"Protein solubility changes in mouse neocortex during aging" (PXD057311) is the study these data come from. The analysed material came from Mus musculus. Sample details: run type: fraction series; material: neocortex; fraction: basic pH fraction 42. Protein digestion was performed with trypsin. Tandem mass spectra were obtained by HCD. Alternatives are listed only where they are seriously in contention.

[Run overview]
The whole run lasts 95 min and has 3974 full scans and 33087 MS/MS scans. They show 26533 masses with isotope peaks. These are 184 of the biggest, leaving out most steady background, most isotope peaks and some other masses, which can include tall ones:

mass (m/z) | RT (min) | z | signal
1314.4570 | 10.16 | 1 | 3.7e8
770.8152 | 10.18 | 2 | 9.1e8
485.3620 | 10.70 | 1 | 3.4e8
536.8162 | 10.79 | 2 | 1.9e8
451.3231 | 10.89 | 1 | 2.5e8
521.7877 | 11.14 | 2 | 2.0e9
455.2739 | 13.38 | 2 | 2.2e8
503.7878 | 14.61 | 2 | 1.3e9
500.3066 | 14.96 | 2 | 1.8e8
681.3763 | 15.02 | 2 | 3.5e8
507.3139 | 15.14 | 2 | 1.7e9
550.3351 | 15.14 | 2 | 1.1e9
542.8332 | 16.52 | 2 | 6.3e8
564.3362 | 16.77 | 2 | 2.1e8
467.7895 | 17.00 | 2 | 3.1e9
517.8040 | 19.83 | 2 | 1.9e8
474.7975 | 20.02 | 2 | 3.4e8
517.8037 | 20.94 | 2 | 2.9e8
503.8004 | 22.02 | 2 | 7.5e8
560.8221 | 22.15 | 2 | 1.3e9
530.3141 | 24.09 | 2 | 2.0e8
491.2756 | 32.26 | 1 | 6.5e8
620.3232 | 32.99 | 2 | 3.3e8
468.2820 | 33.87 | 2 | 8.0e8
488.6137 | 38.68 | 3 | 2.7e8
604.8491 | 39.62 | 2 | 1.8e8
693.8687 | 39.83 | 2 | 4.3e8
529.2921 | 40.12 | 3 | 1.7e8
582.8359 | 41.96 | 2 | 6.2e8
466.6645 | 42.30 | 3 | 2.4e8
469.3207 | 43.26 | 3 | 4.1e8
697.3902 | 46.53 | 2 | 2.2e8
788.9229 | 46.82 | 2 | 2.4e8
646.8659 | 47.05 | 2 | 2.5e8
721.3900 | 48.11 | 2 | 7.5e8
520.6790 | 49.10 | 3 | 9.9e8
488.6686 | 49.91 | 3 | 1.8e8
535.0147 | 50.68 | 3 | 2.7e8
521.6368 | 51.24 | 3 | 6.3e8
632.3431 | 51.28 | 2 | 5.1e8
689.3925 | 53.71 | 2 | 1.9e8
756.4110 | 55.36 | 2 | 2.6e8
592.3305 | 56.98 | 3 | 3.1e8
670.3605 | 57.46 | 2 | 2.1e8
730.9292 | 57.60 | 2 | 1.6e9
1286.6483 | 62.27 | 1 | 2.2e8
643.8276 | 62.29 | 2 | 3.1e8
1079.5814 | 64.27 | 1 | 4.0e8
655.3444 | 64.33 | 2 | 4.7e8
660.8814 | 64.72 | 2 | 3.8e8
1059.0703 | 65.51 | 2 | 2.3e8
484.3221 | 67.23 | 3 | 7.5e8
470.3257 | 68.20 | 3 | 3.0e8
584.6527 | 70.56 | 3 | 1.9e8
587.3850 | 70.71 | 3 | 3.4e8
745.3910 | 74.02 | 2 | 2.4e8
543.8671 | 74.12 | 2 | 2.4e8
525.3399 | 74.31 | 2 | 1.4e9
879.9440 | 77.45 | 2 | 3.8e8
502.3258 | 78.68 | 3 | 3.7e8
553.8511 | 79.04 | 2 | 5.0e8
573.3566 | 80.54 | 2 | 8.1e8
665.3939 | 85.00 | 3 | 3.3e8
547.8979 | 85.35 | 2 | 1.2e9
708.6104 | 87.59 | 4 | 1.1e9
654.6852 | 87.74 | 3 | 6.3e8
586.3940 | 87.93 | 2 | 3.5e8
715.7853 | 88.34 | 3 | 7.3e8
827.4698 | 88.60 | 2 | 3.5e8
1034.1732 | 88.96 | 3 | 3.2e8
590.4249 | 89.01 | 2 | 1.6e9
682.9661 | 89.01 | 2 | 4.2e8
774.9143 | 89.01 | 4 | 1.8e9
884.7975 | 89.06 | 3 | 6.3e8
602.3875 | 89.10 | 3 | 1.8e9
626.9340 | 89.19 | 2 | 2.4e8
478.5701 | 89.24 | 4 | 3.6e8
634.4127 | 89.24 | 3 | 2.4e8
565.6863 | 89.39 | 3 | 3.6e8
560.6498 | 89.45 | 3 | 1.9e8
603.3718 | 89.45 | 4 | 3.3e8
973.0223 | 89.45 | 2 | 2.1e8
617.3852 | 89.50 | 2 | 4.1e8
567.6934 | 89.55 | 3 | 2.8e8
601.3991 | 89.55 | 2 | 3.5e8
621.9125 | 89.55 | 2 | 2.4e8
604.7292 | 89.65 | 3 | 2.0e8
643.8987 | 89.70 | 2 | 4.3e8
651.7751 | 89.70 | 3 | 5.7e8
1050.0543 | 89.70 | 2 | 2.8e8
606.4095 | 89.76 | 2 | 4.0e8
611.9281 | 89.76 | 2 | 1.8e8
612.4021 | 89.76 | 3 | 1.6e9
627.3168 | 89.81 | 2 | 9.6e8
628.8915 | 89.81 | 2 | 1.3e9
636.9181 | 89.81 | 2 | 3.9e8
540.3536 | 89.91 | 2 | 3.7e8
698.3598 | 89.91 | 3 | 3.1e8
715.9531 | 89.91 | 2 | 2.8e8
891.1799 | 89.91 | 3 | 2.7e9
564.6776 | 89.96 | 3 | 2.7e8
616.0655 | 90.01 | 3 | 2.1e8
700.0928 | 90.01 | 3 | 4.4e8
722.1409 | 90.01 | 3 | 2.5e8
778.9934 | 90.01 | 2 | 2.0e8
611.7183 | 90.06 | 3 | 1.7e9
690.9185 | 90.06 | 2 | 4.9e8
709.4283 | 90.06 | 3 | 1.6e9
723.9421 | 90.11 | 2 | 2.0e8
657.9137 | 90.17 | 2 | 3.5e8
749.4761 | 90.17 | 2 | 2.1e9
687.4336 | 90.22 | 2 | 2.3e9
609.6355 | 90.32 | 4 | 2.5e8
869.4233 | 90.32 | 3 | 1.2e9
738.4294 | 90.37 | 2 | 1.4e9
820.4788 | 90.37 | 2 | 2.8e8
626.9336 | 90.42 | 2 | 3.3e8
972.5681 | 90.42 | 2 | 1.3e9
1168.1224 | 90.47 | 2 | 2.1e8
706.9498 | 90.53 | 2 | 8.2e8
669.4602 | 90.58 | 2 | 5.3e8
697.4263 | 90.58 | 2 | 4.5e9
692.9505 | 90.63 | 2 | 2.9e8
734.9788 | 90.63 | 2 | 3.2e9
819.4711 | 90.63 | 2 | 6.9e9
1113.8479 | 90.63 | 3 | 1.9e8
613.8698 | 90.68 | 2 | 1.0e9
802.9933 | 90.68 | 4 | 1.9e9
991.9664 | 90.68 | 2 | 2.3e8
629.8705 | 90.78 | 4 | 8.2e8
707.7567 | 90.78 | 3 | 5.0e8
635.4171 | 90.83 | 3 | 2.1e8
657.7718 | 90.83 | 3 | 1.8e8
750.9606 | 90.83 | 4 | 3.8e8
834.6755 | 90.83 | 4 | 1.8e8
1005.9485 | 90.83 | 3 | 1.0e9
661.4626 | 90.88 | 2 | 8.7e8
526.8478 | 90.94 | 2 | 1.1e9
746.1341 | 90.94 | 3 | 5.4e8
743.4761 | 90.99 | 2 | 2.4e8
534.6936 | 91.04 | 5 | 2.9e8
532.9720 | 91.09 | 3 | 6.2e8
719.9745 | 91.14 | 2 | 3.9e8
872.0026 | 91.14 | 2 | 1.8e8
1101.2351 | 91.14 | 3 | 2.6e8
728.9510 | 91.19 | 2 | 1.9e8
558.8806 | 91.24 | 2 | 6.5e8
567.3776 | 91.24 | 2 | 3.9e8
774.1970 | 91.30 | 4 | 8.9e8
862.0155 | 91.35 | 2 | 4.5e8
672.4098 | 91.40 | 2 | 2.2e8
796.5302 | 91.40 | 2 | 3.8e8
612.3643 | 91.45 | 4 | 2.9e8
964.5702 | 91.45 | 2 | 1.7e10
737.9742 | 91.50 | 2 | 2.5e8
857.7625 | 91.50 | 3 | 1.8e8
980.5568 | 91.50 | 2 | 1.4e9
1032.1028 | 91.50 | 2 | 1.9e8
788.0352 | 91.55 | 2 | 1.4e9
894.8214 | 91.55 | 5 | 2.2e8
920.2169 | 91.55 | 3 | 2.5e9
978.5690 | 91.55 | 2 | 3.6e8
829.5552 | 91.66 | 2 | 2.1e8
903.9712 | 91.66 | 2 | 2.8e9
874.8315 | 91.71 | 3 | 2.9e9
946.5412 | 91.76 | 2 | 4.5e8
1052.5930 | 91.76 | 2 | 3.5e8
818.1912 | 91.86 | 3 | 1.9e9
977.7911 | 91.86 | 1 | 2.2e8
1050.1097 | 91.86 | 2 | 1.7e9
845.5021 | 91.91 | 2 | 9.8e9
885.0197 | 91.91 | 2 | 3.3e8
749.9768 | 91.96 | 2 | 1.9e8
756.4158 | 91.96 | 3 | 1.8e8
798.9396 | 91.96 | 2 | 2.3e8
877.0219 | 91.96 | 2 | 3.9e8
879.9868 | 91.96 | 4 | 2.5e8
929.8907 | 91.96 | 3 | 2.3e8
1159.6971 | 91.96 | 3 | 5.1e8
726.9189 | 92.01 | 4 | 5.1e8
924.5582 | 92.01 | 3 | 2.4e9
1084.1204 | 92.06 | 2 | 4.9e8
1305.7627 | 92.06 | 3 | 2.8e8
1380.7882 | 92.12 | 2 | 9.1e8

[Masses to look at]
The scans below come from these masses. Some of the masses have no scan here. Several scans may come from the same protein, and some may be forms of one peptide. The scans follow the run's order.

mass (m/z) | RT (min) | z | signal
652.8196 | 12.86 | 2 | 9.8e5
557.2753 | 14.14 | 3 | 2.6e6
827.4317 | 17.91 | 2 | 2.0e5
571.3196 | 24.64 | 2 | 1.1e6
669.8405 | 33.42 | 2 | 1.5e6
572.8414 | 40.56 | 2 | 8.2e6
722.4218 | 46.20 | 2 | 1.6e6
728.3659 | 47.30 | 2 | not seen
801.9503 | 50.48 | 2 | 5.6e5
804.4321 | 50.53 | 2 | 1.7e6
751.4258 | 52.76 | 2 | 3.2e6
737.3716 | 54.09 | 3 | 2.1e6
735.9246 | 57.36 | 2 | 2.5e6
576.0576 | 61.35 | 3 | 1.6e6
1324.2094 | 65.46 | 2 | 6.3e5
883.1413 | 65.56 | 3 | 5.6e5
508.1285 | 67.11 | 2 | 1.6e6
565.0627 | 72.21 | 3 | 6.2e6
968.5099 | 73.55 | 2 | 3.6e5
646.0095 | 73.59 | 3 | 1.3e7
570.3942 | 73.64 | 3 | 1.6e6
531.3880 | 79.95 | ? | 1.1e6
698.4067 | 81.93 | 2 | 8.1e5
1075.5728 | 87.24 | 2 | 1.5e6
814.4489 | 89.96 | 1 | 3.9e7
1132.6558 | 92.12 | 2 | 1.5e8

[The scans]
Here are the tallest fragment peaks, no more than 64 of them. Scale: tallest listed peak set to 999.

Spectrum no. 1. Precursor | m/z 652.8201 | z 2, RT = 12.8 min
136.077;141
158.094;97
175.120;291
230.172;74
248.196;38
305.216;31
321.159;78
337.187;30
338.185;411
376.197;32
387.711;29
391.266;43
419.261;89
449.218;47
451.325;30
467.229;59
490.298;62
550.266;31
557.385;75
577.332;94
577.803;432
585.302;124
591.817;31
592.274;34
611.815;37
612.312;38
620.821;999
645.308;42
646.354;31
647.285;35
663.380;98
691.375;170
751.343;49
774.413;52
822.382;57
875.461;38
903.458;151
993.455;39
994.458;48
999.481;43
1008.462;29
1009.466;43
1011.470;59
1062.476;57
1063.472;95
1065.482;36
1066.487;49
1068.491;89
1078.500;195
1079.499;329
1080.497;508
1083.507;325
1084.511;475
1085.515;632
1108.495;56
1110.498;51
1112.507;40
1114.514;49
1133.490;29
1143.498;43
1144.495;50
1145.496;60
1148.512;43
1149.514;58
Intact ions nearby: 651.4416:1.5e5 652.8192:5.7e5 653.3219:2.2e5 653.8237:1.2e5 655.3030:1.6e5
Candidates:
#1 (+304.21)-NASNM(+15.99)EYR	confident, 99%
From: Neuroplastin (Nptn, P97300)
Ion assignments:
175.120	y1
338.185	y2
467.229	y3
419.261	b1
490.298	b2
577.332	b3
691.375	b4
158.094	y1-NH3
321.159	y2-NH3
449.218	y3-H2O
550.266	y4-CH4SO
751.343	y6-CH4SO
822.382	y7-CH4SO
774.413	b5-CH4SO
903.458	b6-CH4SO
1112.507	b7-H2O
391.266	a1
663.380	a4
620.821	precursor-CH4SO^2+
136.077	imm Y
305.216	tag ion

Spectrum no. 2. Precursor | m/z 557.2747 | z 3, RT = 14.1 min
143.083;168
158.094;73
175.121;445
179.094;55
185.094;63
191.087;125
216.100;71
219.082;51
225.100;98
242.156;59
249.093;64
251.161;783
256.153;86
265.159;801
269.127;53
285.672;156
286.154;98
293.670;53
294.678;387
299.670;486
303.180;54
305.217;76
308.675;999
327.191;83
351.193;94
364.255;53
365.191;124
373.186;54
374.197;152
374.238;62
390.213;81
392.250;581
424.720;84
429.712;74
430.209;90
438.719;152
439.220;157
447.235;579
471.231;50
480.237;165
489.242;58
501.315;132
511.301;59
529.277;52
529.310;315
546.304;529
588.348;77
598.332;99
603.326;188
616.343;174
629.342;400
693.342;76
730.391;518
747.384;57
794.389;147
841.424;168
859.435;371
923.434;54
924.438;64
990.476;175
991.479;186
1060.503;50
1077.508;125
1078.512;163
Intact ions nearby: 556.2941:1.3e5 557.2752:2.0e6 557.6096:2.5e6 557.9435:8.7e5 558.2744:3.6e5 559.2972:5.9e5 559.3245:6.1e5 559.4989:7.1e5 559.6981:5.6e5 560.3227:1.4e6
Candidates:
#1 (+304.21)-SHSMETM(+15.99)VGSQR	confident, 99%
From: Rap1 GTPase-activating protein 2 (Rap1gap2, Q5SVL6)
Ion assignments:
175.121	y1
303.180	y2
390.213	y3
447.235	y4
546.304	y5
693.342	y6
794.389	y7
923.434	y8
392.250	b1
529.310	b2
265.159	b2^2+
616.343	b3
308.675	b3^2+
747.384	b4
374.197	b4^2+
438.719	b5^2+
489.242	b6^2+
158.094	y1-NH3
286.154	y2-NH3
373.186	y3-NH3
430.209	y4-NH3
529.277	y5-NH3
629.342	y6-CH4SO
730.391	y7-CH4SO
859.435	y8-CH4SO
990.476	y9-CH4SO
1077.508	y10-CH4SO
511.301	b2-H2O
256.153	b2-H2O^2+
598.332	b3-H2O
299.670	b3-H2O^2+
365.191	b4-H2O^2+
429.712	b5-H2O^2+
480.237	b6-H2O^2+
364.255	a1
501.315	a2
588.348	a3
191.087	int. SM-CO
216.100	int. SQ
219.082	int. SM
225.100	int. HS
249.093	int. TM(+15.99)
305.217	tag ion
439.220	b5^2+ isotope
991.479	y9-CH4SO isotope
1078.512	y10-CH4SO isotope

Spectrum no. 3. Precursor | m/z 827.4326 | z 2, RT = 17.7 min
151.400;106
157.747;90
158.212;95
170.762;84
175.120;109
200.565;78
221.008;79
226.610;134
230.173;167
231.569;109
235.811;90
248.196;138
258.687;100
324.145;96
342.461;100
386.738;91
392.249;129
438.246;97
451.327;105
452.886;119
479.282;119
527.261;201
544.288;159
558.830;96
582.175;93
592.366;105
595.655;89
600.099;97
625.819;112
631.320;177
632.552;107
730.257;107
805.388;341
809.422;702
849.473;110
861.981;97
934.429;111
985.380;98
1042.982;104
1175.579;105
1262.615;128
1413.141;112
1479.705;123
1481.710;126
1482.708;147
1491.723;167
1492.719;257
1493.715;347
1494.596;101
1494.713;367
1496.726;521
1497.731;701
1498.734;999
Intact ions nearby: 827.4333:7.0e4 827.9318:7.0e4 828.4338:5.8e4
Candidates:
#1 (+304.21)-SSLQESSSPGQSR	confident, 99%
From: TATA element modulatory factor (Tmf1, B9EKI3)
Ion assignments:
175.120	y1
544.288	y5
631.320	y6
805.388	y8
934.429	y9
1175.579	y11
1262.615	y12
392.249	b1
479.282	b2
592.366	b3
849.473	b5
527.261	y5-NH3

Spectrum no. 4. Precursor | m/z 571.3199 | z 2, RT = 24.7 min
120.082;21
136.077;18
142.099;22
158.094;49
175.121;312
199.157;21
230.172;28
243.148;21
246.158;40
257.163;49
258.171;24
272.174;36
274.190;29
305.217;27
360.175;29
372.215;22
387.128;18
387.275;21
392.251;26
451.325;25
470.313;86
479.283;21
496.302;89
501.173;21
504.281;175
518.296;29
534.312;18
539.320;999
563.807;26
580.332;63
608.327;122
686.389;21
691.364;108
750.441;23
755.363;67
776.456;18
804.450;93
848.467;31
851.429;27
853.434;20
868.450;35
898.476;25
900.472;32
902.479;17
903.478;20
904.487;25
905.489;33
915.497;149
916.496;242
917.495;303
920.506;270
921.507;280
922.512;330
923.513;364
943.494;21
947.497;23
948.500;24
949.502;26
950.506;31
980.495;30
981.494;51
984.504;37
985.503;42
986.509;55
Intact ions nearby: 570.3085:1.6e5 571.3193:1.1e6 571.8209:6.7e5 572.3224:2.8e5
Candidates:
#1 (+304.21)-SSEM(+15.99)LVR	confident, 99%
From: Kinesin light chain (Klc2, Q91YS4)
Ion assignments:
175.121	y1
274.190	y2
387.275	y3
534.312	y4
392.251	b1
479.283	b2
608.327	b3
755.363	b4
868.450	b5
158.094	y1-NH3
257.163	y2-NH3
470.313	y4-CH4SO
686.389	y6-CH4SO
691.364	b4-CH4SO
804.450	b5-CH4SO
949.502	b6-H2O
580.332	a3
539.320	precursor-CH4SO^2+
305.217	tag ion
950.506	b6-H2O isotope

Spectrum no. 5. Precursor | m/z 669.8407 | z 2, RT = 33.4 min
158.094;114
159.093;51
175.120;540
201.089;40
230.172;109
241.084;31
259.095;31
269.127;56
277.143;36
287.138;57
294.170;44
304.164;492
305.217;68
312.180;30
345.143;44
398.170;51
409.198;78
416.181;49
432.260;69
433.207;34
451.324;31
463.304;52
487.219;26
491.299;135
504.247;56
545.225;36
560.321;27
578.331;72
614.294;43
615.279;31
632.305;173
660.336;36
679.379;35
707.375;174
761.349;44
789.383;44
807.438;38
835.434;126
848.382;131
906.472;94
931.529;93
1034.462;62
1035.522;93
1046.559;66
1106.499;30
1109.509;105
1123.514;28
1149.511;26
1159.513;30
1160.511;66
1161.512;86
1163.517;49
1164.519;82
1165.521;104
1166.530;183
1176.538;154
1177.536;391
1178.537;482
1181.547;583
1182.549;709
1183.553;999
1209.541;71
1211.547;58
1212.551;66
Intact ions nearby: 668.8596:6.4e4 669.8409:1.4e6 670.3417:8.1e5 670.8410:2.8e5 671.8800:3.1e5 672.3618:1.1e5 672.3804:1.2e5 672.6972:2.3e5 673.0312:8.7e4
Candidates:
#1 (+304.21)-WSEQAEER	confident, 99%
From: Golgin subfamily A member 2 (Golga2, Q921M4)
Ion assignments:
175.120	y1
304.164	y2
433.207	y3
504.247	y4
632.305	y5
761.349	y6
848.382	y7
491.299	b1
578.331	b2
707.375	b3
835.434	b4
906.472	b5
1035.522	b6
158.094	y1-NH3
287.138	y2-NH3
416.181	y3-NH3
487.219	y4-NH3
614.294	y5-H2O
615.279	y5-NH3
560.321	b2-H2O
463.304	a1
679.379	a3
807.438	a4
345.143	int. SEQ
159.093	imm W
305.217	tag ion

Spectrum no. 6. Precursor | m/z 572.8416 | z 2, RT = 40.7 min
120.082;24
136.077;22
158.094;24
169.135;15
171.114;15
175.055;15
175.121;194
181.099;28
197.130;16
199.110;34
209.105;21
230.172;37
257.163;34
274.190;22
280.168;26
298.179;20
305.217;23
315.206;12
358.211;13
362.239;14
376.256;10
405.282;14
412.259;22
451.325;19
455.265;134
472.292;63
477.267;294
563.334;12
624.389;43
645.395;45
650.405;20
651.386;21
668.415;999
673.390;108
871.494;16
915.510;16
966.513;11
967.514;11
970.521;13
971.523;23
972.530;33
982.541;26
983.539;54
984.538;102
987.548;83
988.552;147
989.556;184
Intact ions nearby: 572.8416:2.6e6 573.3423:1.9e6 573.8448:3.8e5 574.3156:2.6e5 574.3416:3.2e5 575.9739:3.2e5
Candidates:
#1 (+304.21)-GDPVPTVR	fairly confident, 95%
From: Roundabout homolog 1 (Robo1, O89026)
Ion assignments:
175.121	y1
274.190	y2
472.292	y4
668.415	y6
362.239	b1
477.267	b2
673.390	b4
871.494	b6
158.094	y1-NH3
257.163	y2-NH3
358.211	y3-NH3
455.265	y4-NH3
650.405	y6-H2O
651.386	y6-NH3
645.395	a4
169.135	int. PV-CO
171.114	int. PT-CO
181.099	int. PT-H2O
197.130	int. PV
199.110	int. PT
280.168	int. VPT-H2O
298.179	int. VPT
305.217	tag ion

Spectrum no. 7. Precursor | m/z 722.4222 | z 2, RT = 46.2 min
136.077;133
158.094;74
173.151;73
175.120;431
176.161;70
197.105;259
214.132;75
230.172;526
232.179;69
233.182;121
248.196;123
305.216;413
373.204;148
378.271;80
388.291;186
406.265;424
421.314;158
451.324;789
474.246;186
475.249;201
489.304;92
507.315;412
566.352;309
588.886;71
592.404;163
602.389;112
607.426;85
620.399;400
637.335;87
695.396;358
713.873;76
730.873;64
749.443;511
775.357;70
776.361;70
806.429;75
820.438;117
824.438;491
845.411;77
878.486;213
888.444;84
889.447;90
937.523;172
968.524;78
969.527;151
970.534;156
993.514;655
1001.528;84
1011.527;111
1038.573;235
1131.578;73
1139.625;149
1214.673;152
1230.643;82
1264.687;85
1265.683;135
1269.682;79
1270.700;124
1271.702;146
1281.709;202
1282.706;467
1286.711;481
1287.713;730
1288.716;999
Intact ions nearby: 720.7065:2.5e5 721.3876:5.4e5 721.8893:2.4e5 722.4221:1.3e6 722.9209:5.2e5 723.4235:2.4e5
Candidates:
#1 (+304.21)-TTIEEDK(+304.21)	confident, 99%
From: Actin-histidine N-methyltransferase (Setd3, Q91WC0)
Ion assignments:
451.324	y1
566.352	y2
695.396	y3
824.438	y4
937.523	y5
1038.573	y6
406.265	b1
507.315	b2
620.399	b3
749.443	b4
878.486	b5
993.514	b6
806.429	y4-H2O
489.304	b2-H2O
602.389	b3-H2O
378.271	a1
592.404	a3
305.216	tag ion

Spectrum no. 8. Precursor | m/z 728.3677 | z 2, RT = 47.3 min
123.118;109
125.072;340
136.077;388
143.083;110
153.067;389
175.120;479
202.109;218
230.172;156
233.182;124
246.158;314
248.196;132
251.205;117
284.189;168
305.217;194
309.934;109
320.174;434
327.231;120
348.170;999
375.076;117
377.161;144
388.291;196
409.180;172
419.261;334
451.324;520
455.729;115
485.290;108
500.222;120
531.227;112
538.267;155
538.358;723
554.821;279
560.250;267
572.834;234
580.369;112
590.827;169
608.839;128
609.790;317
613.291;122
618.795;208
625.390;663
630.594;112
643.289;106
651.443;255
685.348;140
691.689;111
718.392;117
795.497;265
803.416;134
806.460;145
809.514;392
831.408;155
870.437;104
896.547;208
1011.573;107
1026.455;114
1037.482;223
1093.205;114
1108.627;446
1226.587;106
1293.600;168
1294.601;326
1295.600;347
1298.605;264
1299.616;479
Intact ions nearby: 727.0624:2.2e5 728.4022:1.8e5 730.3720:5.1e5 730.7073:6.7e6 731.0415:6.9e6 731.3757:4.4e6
Candidates:
#1 (+304.21)-NPAMAEYEAR	fairly confident, 90%
From: E3 ubiquitin-protein ligase XIAP (Xiap, Q60989)
Ion assignments:
175.120	y1
246.158	y2
538.267	y4
1037.482	y9
419.261	b1
718.392	b4
136.077	imm Y
305.217	tag ion

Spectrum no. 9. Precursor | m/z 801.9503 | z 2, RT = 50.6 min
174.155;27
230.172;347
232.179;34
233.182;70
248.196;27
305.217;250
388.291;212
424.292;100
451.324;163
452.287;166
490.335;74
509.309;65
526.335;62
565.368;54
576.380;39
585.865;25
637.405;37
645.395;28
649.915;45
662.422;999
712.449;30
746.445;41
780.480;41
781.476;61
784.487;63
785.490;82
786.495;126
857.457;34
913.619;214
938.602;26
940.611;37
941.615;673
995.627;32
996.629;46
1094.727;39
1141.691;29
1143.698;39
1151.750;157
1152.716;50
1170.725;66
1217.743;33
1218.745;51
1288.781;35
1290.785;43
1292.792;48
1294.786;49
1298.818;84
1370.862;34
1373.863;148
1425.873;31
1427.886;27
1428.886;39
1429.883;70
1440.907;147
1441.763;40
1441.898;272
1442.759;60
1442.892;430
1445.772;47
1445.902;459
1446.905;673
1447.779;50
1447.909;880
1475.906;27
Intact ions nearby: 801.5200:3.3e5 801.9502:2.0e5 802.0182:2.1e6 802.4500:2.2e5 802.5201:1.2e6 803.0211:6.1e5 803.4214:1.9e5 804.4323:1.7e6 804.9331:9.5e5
Candidates:
#1 (+304.21)-ALEQPQEISQR	tentative, 60%
From: Potassium channel subfamily K member 2 (Kcnk2, P97438), if the peptide is right
Ion assignments:
857.457	y7
746.445	b4
305.217	tag ion

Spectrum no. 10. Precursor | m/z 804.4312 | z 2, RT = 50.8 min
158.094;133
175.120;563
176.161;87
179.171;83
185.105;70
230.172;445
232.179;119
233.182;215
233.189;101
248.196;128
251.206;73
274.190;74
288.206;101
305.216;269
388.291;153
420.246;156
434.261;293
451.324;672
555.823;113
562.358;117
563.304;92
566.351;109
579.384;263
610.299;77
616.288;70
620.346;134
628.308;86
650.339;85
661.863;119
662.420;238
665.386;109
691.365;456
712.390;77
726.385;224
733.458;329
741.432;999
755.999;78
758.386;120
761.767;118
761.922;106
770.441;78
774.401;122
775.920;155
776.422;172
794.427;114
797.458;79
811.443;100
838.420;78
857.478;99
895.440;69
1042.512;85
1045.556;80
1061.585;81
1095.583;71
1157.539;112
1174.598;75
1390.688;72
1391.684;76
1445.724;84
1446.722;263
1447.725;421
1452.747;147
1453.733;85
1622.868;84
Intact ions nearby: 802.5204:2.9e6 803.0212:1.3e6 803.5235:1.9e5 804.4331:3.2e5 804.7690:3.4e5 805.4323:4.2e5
Candidates:
#1 (+304.21)-EESTSGFDK(+304.21)	confident, 99%
From: Thyroid hormone receptor-associated protein 3 (Thrap3, Q569Z6)
Ion assignments:
451.324	y1
566.351	y2
770.441	y4
857.478	y5
1045.556	y7
1174.598	y8
434.261	b1
563.304	b2
650.339	b3
838.420	b5
895.440	b6
1042.512	b7
1157.539	b8
305.216	tag ion

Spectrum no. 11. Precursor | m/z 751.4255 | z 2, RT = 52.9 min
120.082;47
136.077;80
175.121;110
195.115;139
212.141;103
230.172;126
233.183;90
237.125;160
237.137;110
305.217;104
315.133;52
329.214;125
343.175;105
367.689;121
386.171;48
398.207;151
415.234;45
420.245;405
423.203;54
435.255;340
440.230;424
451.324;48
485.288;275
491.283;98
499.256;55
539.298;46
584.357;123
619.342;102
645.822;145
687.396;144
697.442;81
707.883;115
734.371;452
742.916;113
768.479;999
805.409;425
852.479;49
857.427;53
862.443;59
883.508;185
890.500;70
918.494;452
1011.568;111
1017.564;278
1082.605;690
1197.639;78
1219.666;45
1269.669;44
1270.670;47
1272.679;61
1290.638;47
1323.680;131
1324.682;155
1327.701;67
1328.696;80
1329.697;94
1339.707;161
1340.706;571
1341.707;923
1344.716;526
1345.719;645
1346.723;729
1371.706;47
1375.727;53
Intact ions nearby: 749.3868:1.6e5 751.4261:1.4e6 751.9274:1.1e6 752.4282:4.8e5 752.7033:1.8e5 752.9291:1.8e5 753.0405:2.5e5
Candidates:
#1 (+304.21)-EGGGEAALLPGAR	leaning, 70%
#2 (+304.21)-EGGGEALALPGAR	doubtful, 20%
These differ by one swap of neighbours.
From: Induced myeloid leukemia cell differentiation protein Mcl-1 homolog (Mcl1, P97287), if the peptide is right
Ion assignments for the first candidate:
175.121	y1
697.442	y7
768.479	y8
1011.568	y11
491.283	b2
734.371	b5
805.409	b6
742.916	precursor-NH3^2+
305.217	tag ion

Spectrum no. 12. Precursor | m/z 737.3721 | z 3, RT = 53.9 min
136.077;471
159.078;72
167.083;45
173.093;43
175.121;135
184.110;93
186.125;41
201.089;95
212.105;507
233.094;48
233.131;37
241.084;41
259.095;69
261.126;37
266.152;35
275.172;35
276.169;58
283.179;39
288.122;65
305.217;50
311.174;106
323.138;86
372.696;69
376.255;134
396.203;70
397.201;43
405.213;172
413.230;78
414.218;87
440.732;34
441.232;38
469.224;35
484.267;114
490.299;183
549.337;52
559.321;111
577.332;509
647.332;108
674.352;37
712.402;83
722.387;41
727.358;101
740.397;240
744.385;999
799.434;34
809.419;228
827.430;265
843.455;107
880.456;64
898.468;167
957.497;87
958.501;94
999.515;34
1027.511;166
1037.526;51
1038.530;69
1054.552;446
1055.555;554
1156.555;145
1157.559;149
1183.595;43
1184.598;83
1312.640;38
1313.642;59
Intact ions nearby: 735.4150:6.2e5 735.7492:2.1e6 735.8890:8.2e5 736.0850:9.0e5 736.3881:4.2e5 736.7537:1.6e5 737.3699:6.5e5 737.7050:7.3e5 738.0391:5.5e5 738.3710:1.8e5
Candidates:
#1 (+304.21)-ANSYSAEEPNVPYAHTR	confident, 99%
From: Transient receptor potential cation channel subfamily M member 3 (Trpm3, J9SQF3)
Ion assignments:
175.121	y1
276.169	y2
413.230	y3
484.267	y4
647.332	y5
744.385	y6
372.696	y6^2+
843.455	y7
957.497	y8
1054.552	y9
1183.595	y10
1312.640	y11
376.255	b1
490.299	b2
577.332	b3
740.397	b4
827.430	b5
898.468	b6
1027.511	b7
1156.555	b8
396.203	y3-NH3
727.358	y6-NH3
1037.526	y9-NH3
559.321	b3-H2O
722.387	b4-H2O
809.419	b5-H2O
880.456	b6-H2O
549.337	a3
712.402	a4
799.434	a5
999.515	a7
159.078	int. SA
173.093	int. AE-CO
184.110	int. PN-CO
201.089	int. AE
212.105	int. PN
233.131	int. PY-CO
241.084	int. EE-H2O
259.095	int. EE
261.126	int. PY
288.122	int. SAE
311.174	int. PNV
469.224	int. PYAH
136.077	imm Y
305.217	tag ion
958.501	y8 isotope
1055.555	y9 isotope
1157.559	b8 isotope
1313.642	y11 isotope

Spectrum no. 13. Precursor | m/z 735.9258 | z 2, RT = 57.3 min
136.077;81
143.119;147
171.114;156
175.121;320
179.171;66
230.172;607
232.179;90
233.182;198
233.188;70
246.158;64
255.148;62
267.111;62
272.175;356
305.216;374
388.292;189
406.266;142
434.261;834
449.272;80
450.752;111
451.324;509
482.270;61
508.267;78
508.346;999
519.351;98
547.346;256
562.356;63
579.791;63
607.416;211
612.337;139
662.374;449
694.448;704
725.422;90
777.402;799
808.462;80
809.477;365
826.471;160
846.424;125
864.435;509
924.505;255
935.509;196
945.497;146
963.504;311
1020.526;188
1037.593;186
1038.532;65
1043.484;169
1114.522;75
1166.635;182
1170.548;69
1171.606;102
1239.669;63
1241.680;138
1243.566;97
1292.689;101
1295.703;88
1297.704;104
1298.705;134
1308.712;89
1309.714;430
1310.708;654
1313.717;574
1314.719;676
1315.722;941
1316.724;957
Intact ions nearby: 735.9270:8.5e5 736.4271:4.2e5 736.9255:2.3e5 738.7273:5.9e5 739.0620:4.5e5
Candidates:
#1 (+304.21)-EIDDSVGK(+304.21)	confident, 99%
From: N-acetylgalactosamine-6-sulfatase (Galns, Q571E4)
Ion assignments:
451.324	y1
508.346	y2
607.416	y3
694.448	y4
809.477	y5
924.505	y6
1037.593	y7
434.261	b1
547.346	b2
662.374	b3
777.402	b4
864.435	b5
963.504	b6
1020.526	b7
846.424	b5-H2O
945.497	b6-H2O
406.266	a1
519.351	a2
935.509	a6
305.216	tag ion

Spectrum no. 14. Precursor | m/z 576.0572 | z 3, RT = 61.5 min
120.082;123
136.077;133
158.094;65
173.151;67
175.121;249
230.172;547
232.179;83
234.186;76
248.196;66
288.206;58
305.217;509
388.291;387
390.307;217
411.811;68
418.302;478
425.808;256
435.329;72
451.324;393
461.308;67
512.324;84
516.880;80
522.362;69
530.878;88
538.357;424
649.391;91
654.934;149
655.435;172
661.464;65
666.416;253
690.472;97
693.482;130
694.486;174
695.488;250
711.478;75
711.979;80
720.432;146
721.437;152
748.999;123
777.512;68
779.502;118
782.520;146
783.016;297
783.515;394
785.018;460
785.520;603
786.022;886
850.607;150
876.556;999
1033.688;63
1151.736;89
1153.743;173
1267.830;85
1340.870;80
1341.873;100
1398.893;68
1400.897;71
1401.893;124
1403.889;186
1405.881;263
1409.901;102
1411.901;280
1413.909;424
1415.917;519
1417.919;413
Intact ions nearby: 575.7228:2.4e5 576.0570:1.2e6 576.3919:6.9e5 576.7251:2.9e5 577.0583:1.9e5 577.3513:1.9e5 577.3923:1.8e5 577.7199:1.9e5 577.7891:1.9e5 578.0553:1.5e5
Candidates:
#1 (+304.21)-IK(+304.21)PLQSK(+304.21)	tentative, 50%
#2 (+304.21)-LK(+304.21)PLQSK(+304.21)	tentative, 50%
These differ only by I and L, which have the same mass.
From: Peroxisomal acyl-coenzyme A oxidase 1 (Acox1, Q9R0H0) (or a close relative)
Ion assignments for the first candidate:
451.324	y1
538.357	y2
666.416	y3
779.502	y4
876.556	y5
654.934	y6^2+
418.302	b1
850.607	b2
425.808	b2^2+
530.878	b4^2+
649.391	y3-NH3
522.362	b4-NH3^2+
390.307	a1
305.217	tag ion
655.435	y6^2+ isotope

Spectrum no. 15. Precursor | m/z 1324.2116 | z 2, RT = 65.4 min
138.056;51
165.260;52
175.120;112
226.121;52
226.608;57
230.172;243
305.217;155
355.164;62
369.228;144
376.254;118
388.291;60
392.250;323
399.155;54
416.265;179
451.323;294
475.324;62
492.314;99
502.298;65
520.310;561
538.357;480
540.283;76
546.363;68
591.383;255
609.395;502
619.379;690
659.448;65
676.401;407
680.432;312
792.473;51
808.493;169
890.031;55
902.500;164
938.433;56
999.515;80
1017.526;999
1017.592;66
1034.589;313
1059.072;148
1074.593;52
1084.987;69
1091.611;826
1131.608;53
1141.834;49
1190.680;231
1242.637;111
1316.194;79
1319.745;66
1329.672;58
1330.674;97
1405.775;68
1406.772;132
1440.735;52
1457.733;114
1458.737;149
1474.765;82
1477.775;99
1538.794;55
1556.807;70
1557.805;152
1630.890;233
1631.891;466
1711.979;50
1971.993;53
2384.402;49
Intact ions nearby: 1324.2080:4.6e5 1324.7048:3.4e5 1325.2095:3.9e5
Candidates:
#1 (+304.21)-SQVGPEDPQSQVGPEQAASK(+304.21)	confident, 99%
From: Opioid growth factor receptor (Ogfr, Q99PG2)
Ion assignments:
451.323	y1
538.357	y2
609.395	y3
680.432	y4
808.493	y5
1034.589	y7
1091.611	y8
1190.680	y9
1405.775	y11
1630.890	y13
392.250	b1
520.310	b2
619.379	b3
676.401	b4
902.500	b6
1017.526	b7
1242.637	b9
1329.672	b10
1457.733	b11
1556.807	b12
1074.593	y8-NH3
502.298	b2-H2O
999.515	b7-H2O
1538.794	b12-H2O
492.314	a2
591.383	a3
226.121	int. PQ
355.164	int. PEQ
399.155	int. GPED
540.283	int. PQSQV
305.217	tag ion
1458.737	b11 isotope

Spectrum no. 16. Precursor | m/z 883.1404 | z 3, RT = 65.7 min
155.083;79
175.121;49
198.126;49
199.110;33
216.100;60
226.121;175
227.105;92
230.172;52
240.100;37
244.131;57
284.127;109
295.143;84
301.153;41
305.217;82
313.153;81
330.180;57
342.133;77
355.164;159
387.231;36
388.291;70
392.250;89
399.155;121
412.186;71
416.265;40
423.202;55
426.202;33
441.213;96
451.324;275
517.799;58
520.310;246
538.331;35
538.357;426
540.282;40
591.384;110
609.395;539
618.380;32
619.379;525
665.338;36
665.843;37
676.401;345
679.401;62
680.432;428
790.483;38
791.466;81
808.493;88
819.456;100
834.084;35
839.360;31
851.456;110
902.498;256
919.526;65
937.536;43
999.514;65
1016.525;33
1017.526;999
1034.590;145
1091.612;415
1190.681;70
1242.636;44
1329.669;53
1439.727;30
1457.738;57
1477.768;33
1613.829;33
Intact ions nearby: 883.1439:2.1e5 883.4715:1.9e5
The same neutral mass as scan 15, in a different charge state and at about the same time. Recurring here: that scan's y1, y2, y3, y4, y5, y7, y8 and y9.
Candidates:
#1 (+304.21)-SQVGPEDPQSQVGPEQAASK(+304.21)	confident, 99%
From: Opioid growth factor receptor (Ogfr, Q99PG2)
Ion assignments:
451.324	y1
538.357	y2
609.395	y3
680.432	y4
808.493	y5
937.536	y6
1034.590	y7
517.799	y7^2+
1091.612	y8
1190.681	y9
392.250	b1
520.310	b2
619.379	b3
676.401	b4
902.498	b6
1017.526	b7
1242.636	b9
1329.669	b10
1457.738	b11
1613.829	b13
790.483	y5-H2O
791.466	y5-NH3
919.526	y6-H2O
999.514	b7-H2O
1439.727	b11-H2O
591.384	a3
155.083	int. GP
198.126	int. PQ-CO
199.110	int. PE-CO
216.100	int. QS
226.121	int. PQ
227.105	int. PE
284.127	int. GPE
295.143	int. PQS-H2O
313.153	int. PQS
342.133	int. PED
355.164	int. PEQ
399.155	int. GPED
412.186	int. GPEQ
426.202	int. PEQA
441.213	int. PQSQ
540.282	int. PQSQV
305.217	tag ion

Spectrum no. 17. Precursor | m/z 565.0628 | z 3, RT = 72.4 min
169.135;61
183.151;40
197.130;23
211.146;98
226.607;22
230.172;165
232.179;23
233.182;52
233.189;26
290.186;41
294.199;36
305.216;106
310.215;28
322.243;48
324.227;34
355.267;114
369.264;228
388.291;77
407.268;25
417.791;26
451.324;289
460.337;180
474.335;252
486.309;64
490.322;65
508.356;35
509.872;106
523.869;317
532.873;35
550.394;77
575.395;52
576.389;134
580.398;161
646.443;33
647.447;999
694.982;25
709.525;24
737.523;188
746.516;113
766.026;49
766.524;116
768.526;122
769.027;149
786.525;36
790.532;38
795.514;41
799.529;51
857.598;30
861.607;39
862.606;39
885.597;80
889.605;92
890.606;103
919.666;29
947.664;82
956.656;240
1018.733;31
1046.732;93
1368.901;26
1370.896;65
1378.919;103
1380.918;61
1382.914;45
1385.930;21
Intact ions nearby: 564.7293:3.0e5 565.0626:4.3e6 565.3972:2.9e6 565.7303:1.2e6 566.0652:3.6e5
Candidates:
#1 (+304.21)-K(+304.21)PLVPVK(+304.21)	confident, 99%
From: Sulfotransferase 1A1 (Sult1a1, P52840)
Ion assignments:
451.324	y1
550.394	y2
647.447	y3
324.227	y3^2+
746.516	y4
956.656	y6
737.523	b1
369.264	b1^2+
417.791	b2^2+
947.664	b3
474.335	b3^2+
1046.732	b4
523.869	b4^2+
709.525	a1
919.666	a3
1018.733	a4
169.135	int. VP-CO
183.151	int. PL-CO
197.130	int. VP
211.146	int. PL
310.215	int. PLV
407.268	int. PLVP
305.216	tag ion

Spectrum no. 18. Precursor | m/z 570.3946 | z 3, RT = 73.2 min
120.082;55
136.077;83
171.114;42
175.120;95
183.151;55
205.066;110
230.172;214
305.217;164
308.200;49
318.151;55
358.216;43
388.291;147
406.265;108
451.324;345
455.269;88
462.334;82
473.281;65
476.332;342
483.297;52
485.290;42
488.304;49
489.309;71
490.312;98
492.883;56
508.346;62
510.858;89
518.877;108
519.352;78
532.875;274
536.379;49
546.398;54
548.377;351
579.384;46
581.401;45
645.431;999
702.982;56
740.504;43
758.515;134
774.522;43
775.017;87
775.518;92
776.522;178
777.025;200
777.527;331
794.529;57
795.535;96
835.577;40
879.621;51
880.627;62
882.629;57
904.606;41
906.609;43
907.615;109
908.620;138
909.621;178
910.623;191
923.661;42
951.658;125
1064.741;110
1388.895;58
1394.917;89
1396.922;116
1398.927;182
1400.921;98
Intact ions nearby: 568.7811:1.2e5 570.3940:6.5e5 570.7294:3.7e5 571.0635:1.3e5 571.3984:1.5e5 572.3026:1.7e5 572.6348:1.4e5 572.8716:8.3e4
Candidates:
#1 (+304.21)-TIK(+304.21)IPPK(+304.21)	leaning, 65%
#2 (+304.21)-TLK(+304.21)LPPK(+304.21)	doubtful, 35%
These differ only by I and L, which have the same mass.
From: Complement C3 (C3, P01027) (or a close relative)
Ion assignments for the first candidate:
451.324	y1
548.377	y2
645.431	y3
758.515	y4
406.265	b1
519.352	b2
951.658	b3
476.332	b3^2+
1064.741	b4
532.875	b4^2+
581.401	b5^2+
740.504	y4-H2O
923.661	a3
308.200	int. IPP
305.217	tag ion

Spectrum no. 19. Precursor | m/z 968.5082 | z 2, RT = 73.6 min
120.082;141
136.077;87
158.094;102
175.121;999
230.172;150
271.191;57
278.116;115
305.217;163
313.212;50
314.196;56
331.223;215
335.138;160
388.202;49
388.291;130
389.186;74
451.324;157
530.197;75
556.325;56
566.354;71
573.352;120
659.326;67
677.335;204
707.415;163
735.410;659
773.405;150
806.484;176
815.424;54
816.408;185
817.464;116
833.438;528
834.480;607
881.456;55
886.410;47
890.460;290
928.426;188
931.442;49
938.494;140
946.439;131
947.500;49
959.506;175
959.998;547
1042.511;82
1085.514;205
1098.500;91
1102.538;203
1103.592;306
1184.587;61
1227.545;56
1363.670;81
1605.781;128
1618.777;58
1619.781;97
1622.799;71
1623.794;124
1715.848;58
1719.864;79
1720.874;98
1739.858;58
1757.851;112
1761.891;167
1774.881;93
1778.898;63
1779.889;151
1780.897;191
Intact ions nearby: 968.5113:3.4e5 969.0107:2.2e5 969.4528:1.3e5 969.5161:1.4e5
Candidates:
#1 (+42.01)-MEK(+304.21)VPGDMEIERR	confident, 99%
From: Cytoglobin (Cygb, Q9CX80)
Ion assignments:
175.121	y1
331.223	y2
573.352	y4
833.438	y6
1102.538	y9
817.464	y11^2+
735.410	b3
834.480	b4
1103.592	b7
1363.670	b9
1761.891	b12
881.456	b12^2+
158.094	y1-NH3
313.212	y2-H2O
314.196	y2-NH3
556.325	y4-NH3
815.424	y6-H2O
816.408	y6-NH3
931.442	y7-NH3
1085.514	y9-NH3
1184.587	y10-NH3
707.415	a3
806.484	a4
959.506	precursor-H2O^2+
959.998	precursor-NH3^2+
530.197	int. PGDME
305.217	tag ion

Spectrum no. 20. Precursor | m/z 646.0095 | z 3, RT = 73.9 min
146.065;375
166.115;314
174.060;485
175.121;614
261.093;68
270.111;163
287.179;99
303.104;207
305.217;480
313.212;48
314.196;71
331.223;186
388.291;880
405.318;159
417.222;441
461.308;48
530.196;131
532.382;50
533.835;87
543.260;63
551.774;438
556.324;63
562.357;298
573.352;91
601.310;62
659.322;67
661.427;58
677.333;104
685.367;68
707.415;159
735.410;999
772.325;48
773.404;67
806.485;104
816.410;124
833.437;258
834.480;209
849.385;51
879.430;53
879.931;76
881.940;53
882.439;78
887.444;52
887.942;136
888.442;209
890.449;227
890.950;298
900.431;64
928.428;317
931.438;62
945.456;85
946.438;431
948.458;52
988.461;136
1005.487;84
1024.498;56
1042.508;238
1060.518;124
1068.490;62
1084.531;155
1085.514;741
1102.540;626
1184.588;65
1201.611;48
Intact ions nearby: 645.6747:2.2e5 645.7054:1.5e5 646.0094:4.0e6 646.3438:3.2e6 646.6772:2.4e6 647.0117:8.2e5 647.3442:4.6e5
The same neutral mass as scan 19, at another charge and at about the same time. Recurring here: scan 19's b3, b4, y1, y2, y4, y6 and y9.
Candidates:
#1 (+42.01)-MEK(+304.21)VPGDMEIERR	confident, 99%
From: Cytoglobin (Cygb, Q9CX80)
Ion assignments:
175.121	y1
331.223	y2
166.115	y2^2+
573.352	y4
287.179	y4^2+
833.437	y6
417.222	y6^2+
948.458	y7
1005.487	y8
1102.540	y9
551.774	y9^2+
1201.611	y10
601.310	y10^2+
174.060	b1
303.104	b2
735.410	b3
834.480	b4
313.212	y2-H2O
314.196	y2-NH3
556.324	y4-NH3
685.367	y5-NH3
816.410	y6-NH3
931.438	y7-NH3
988.461	y8-NH3
1084.531	y9-H2O
1085.514	y9-NH3
543.260	y9-NH3^2+
1184.588	y10-NH3
146.065	a1
707.415	a3
806.485	a4
261.093	int. ME
270.111	int. PGD
530.196	int. PGDME
532.382	int. K(+304.21)V
562.357	int. EK(+304.21)
661.427	int. EK(+304.21)V
305.217	tag ion

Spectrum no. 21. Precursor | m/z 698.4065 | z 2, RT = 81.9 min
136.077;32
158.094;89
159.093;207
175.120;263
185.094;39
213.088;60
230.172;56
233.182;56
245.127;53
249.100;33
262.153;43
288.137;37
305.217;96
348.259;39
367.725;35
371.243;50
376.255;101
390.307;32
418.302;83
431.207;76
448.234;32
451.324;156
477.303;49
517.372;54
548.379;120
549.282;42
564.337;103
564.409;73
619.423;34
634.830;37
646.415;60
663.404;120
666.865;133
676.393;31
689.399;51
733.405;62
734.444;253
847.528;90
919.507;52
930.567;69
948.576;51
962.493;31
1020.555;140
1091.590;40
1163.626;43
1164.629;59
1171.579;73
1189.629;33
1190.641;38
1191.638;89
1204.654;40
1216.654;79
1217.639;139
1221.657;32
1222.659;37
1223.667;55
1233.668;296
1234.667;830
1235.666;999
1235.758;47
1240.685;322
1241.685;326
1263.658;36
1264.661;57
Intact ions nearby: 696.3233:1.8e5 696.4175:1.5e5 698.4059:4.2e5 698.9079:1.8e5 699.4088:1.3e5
Candidates:
#1 (+304.21)-ATSVALTWSR	confident, 99%
From: Contactin-1 (Cntn1, P12960)
Ion assignments:
175.120	y1
262.153	y2
448.234	y3
549.282	y4
733.405	y6
919.507	y8
1020.555	y9
376.255	b1
477.303	b2
564.337	b3
663.404	b4
734.444	b5
847.528	b6
948.576	b7
158.094	y1-NH3
245.127	y2-NH3
431.207	y3-NH3
930.567	b7-H2O
348.259	a1
689.399	precursor-H2O^2+
159.093	imm W
305.217	tag ion

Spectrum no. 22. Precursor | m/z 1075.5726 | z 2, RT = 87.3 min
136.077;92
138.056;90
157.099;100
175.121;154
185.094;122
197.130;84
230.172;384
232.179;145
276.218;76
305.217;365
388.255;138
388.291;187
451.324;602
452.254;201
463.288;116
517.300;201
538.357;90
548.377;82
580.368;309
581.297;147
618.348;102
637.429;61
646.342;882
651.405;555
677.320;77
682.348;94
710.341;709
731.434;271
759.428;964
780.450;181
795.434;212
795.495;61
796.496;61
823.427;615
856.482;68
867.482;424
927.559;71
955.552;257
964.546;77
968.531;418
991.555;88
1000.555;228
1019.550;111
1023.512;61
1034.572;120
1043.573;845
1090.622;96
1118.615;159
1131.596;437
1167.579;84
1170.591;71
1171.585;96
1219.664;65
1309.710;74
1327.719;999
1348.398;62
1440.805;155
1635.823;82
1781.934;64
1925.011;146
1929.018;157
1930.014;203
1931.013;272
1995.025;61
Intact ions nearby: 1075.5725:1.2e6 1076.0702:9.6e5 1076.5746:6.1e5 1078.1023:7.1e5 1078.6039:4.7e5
Candidates:
#1 (+304.21)-M(+15.99)EELPVYTSEAEK(+304.21)	confident, 99%
From: Cilia- and flagella-associated protein 36 (Cfap36, Q8C6E0)
Ion assignments:
451.324	y1
580.368	y2
651.405	y3
780.450	y4
867.482	y5
968.531	y6
1131.596	y7
1327.719	y9
1440.805	y10
452.254	b1
581.297	b2
710.341	b3
823.427	b4
1019.550	b6
1309.710	y9-H2O
517.300	b2-CH4SO
646.342	b3-CH4SO
759.428	b4-CH4SO
856.482	b5-CH4SO
955.552	b6-CH4SO
1118.615	b7-CH4SO
1219.664	b8-CH4SO
1635.823	b12-CH4SO
682.348	a3
795.434	a4
991.555	a6
1043.573	precursor-CH4SO^2+
197.130	int. PV
677.320	int. PVYTSE
136.077	imm Y
305.217	tag ion

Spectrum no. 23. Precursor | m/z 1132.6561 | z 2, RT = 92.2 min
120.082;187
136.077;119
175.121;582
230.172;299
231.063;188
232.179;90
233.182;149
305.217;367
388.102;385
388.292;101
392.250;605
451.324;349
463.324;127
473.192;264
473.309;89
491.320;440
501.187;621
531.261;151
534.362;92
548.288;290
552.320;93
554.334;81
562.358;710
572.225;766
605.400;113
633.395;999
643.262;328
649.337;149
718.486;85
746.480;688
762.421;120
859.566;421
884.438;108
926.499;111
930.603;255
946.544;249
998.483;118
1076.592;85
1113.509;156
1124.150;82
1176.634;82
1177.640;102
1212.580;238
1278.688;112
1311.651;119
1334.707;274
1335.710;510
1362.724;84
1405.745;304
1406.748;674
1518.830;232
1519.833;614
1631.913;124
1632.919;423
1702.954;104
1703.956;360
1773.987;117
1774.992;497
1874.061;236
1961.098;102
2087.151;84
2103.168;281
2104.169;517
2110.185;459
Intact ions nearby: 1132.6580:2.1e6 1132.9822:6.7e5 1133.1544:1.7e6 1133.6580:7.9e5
Candidates:
#1 (+304.21)-SVAALLAGTTEAILTPFER	confident, 99%
From: Mitochondrial nicotinamide adenine dinucleotide transporter SLC25A51 (Slc25a51, Q5HZI9)
Ion assignments:
175.121	y1
548.288	y4
649.337	y5
762.421	y6
946.544	y8
1176.634	y10
1334.707	y12
1405.745	y13
1518.830	y14
1631.913	y15
1702.954	y16
1773.987	y17
392.250	b1
491.320	b2
562.358	b3
633.395	b4
746.480	b5
859.566	b6
930.603	b7
531.261	y4-NH3
473.309	b2-H2O
463.324	a2
534.362	a3
605.400	a4
718.486	a5
1124.150	precursor-NH3^2+
120.082	imm F
305.217	tag ion
1177.640	y10 isotope

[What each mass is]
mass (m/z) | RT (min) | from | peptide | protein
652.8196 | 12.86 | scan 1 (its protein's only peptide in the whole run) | (+304.21)-NASNM(+15.99)EYR | Nptn (rests on one peptide)
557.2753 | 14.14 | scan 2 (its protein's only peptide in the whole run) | (+304.21)-SHSMETM(+15.99)VGSQR | Rap1gap2 (rests on one peptide)
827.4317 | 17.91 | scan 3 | (+304.21)-SSLQESSSPGQSR | Tmf1
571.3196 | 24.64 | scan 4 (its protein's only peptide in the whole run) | (+304.21)-SSEM(+15.99)LVR | Klc2 (rests on one peptide)
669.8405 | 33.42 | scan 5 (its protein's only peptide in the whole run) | (+304.21)-WSEQAEER | Golga2 (rests on one peptide)
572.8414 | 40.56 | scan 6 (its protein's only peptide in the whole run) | (+304.21)-GDPVPTVR | Robo1 (rests on one peptide)
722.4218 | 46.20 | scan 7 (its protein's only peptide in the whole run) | (+304.21)-TTIEEDK(+304.21) | Setd3 (rests on one peptide)
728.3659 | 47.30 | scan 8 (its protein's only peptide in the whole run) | (+304.21)-NPAMAEYEAR | Xiap (rests on one peptide)
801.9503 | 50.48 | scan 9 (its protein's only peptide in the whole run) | (+304.21)-ALEQPQEISQR (uncertain) | Kcnk2, if the peptide is right (rests on one peptide)
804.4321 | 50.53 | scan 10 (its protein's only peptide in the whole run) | (+304.21)-EESTSGFDK(+304.21) | Thrap3 (rests on one peptide)
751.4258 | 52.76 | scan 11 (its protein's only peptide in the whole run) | (+304.21)-EGGGEAALLPGAR (uncertain) | Mcl1, if the peptide is right (rests on one peptide)
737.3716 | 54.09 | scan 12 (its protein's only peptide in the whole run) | (+304.21)-ANSYSAEEPNVPYAHTR | Trpm3 (rests on one peptide)
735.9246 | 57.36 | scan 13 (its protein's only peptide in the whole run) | (+304.21)-EIDDSVGK(+304.21) | Galns (rests on one peptide)
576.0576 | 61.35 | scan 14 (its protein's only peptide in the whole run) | (+304.21)-IK(+304.21)PLQSK(+304.21) (I or L uncertain) | Acox1 (or a close relative) (rests on one peptide)
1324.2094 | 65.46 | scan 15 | (+304.21)-SQVGPEDPQSQVGPEQAASK(+304.21) | Ogfr
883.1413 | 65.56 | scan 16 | (+304.21)-SQVGPEDPQSQVGPEQAASK(+304.21) | Ogfr
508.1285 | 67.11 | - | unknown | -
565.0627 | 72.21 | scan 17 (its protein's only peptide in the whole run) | (+304.21)-K(+304.21)PLVPVK(+304.21) | Sult1a1 (rests on one peptide)
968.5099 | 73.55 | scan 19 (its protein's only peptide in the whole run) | (+42.01)-MEK(+304.21)VPGDMEIERR | Cygb (rests on one peptide)
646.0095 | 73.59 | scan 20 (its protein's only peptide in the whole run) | (+42.01)-MEK(+304.21)VPGDMEIERR | Cygb (rests on one peptide)
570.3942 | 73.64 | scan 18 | (+304.21)-TIK(+304.21)IPPK(+304.21) (I or L uncertain) | C3 (or a close relative)
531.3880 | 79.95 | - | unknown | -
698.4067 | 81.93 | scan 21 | (+304.21)-ATSVALTWSR | Cntn1
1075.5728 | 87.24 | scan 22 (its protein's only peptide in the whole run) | (+304.21)-M(+15.99)EELPVYTSEAEK(+304.21) | Cfap36 (rests on one peptide)
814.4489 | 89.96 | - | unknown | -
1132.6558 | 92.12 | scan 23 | (+304.21)-SVAALLAGTTEAILTPFER | Slc25a51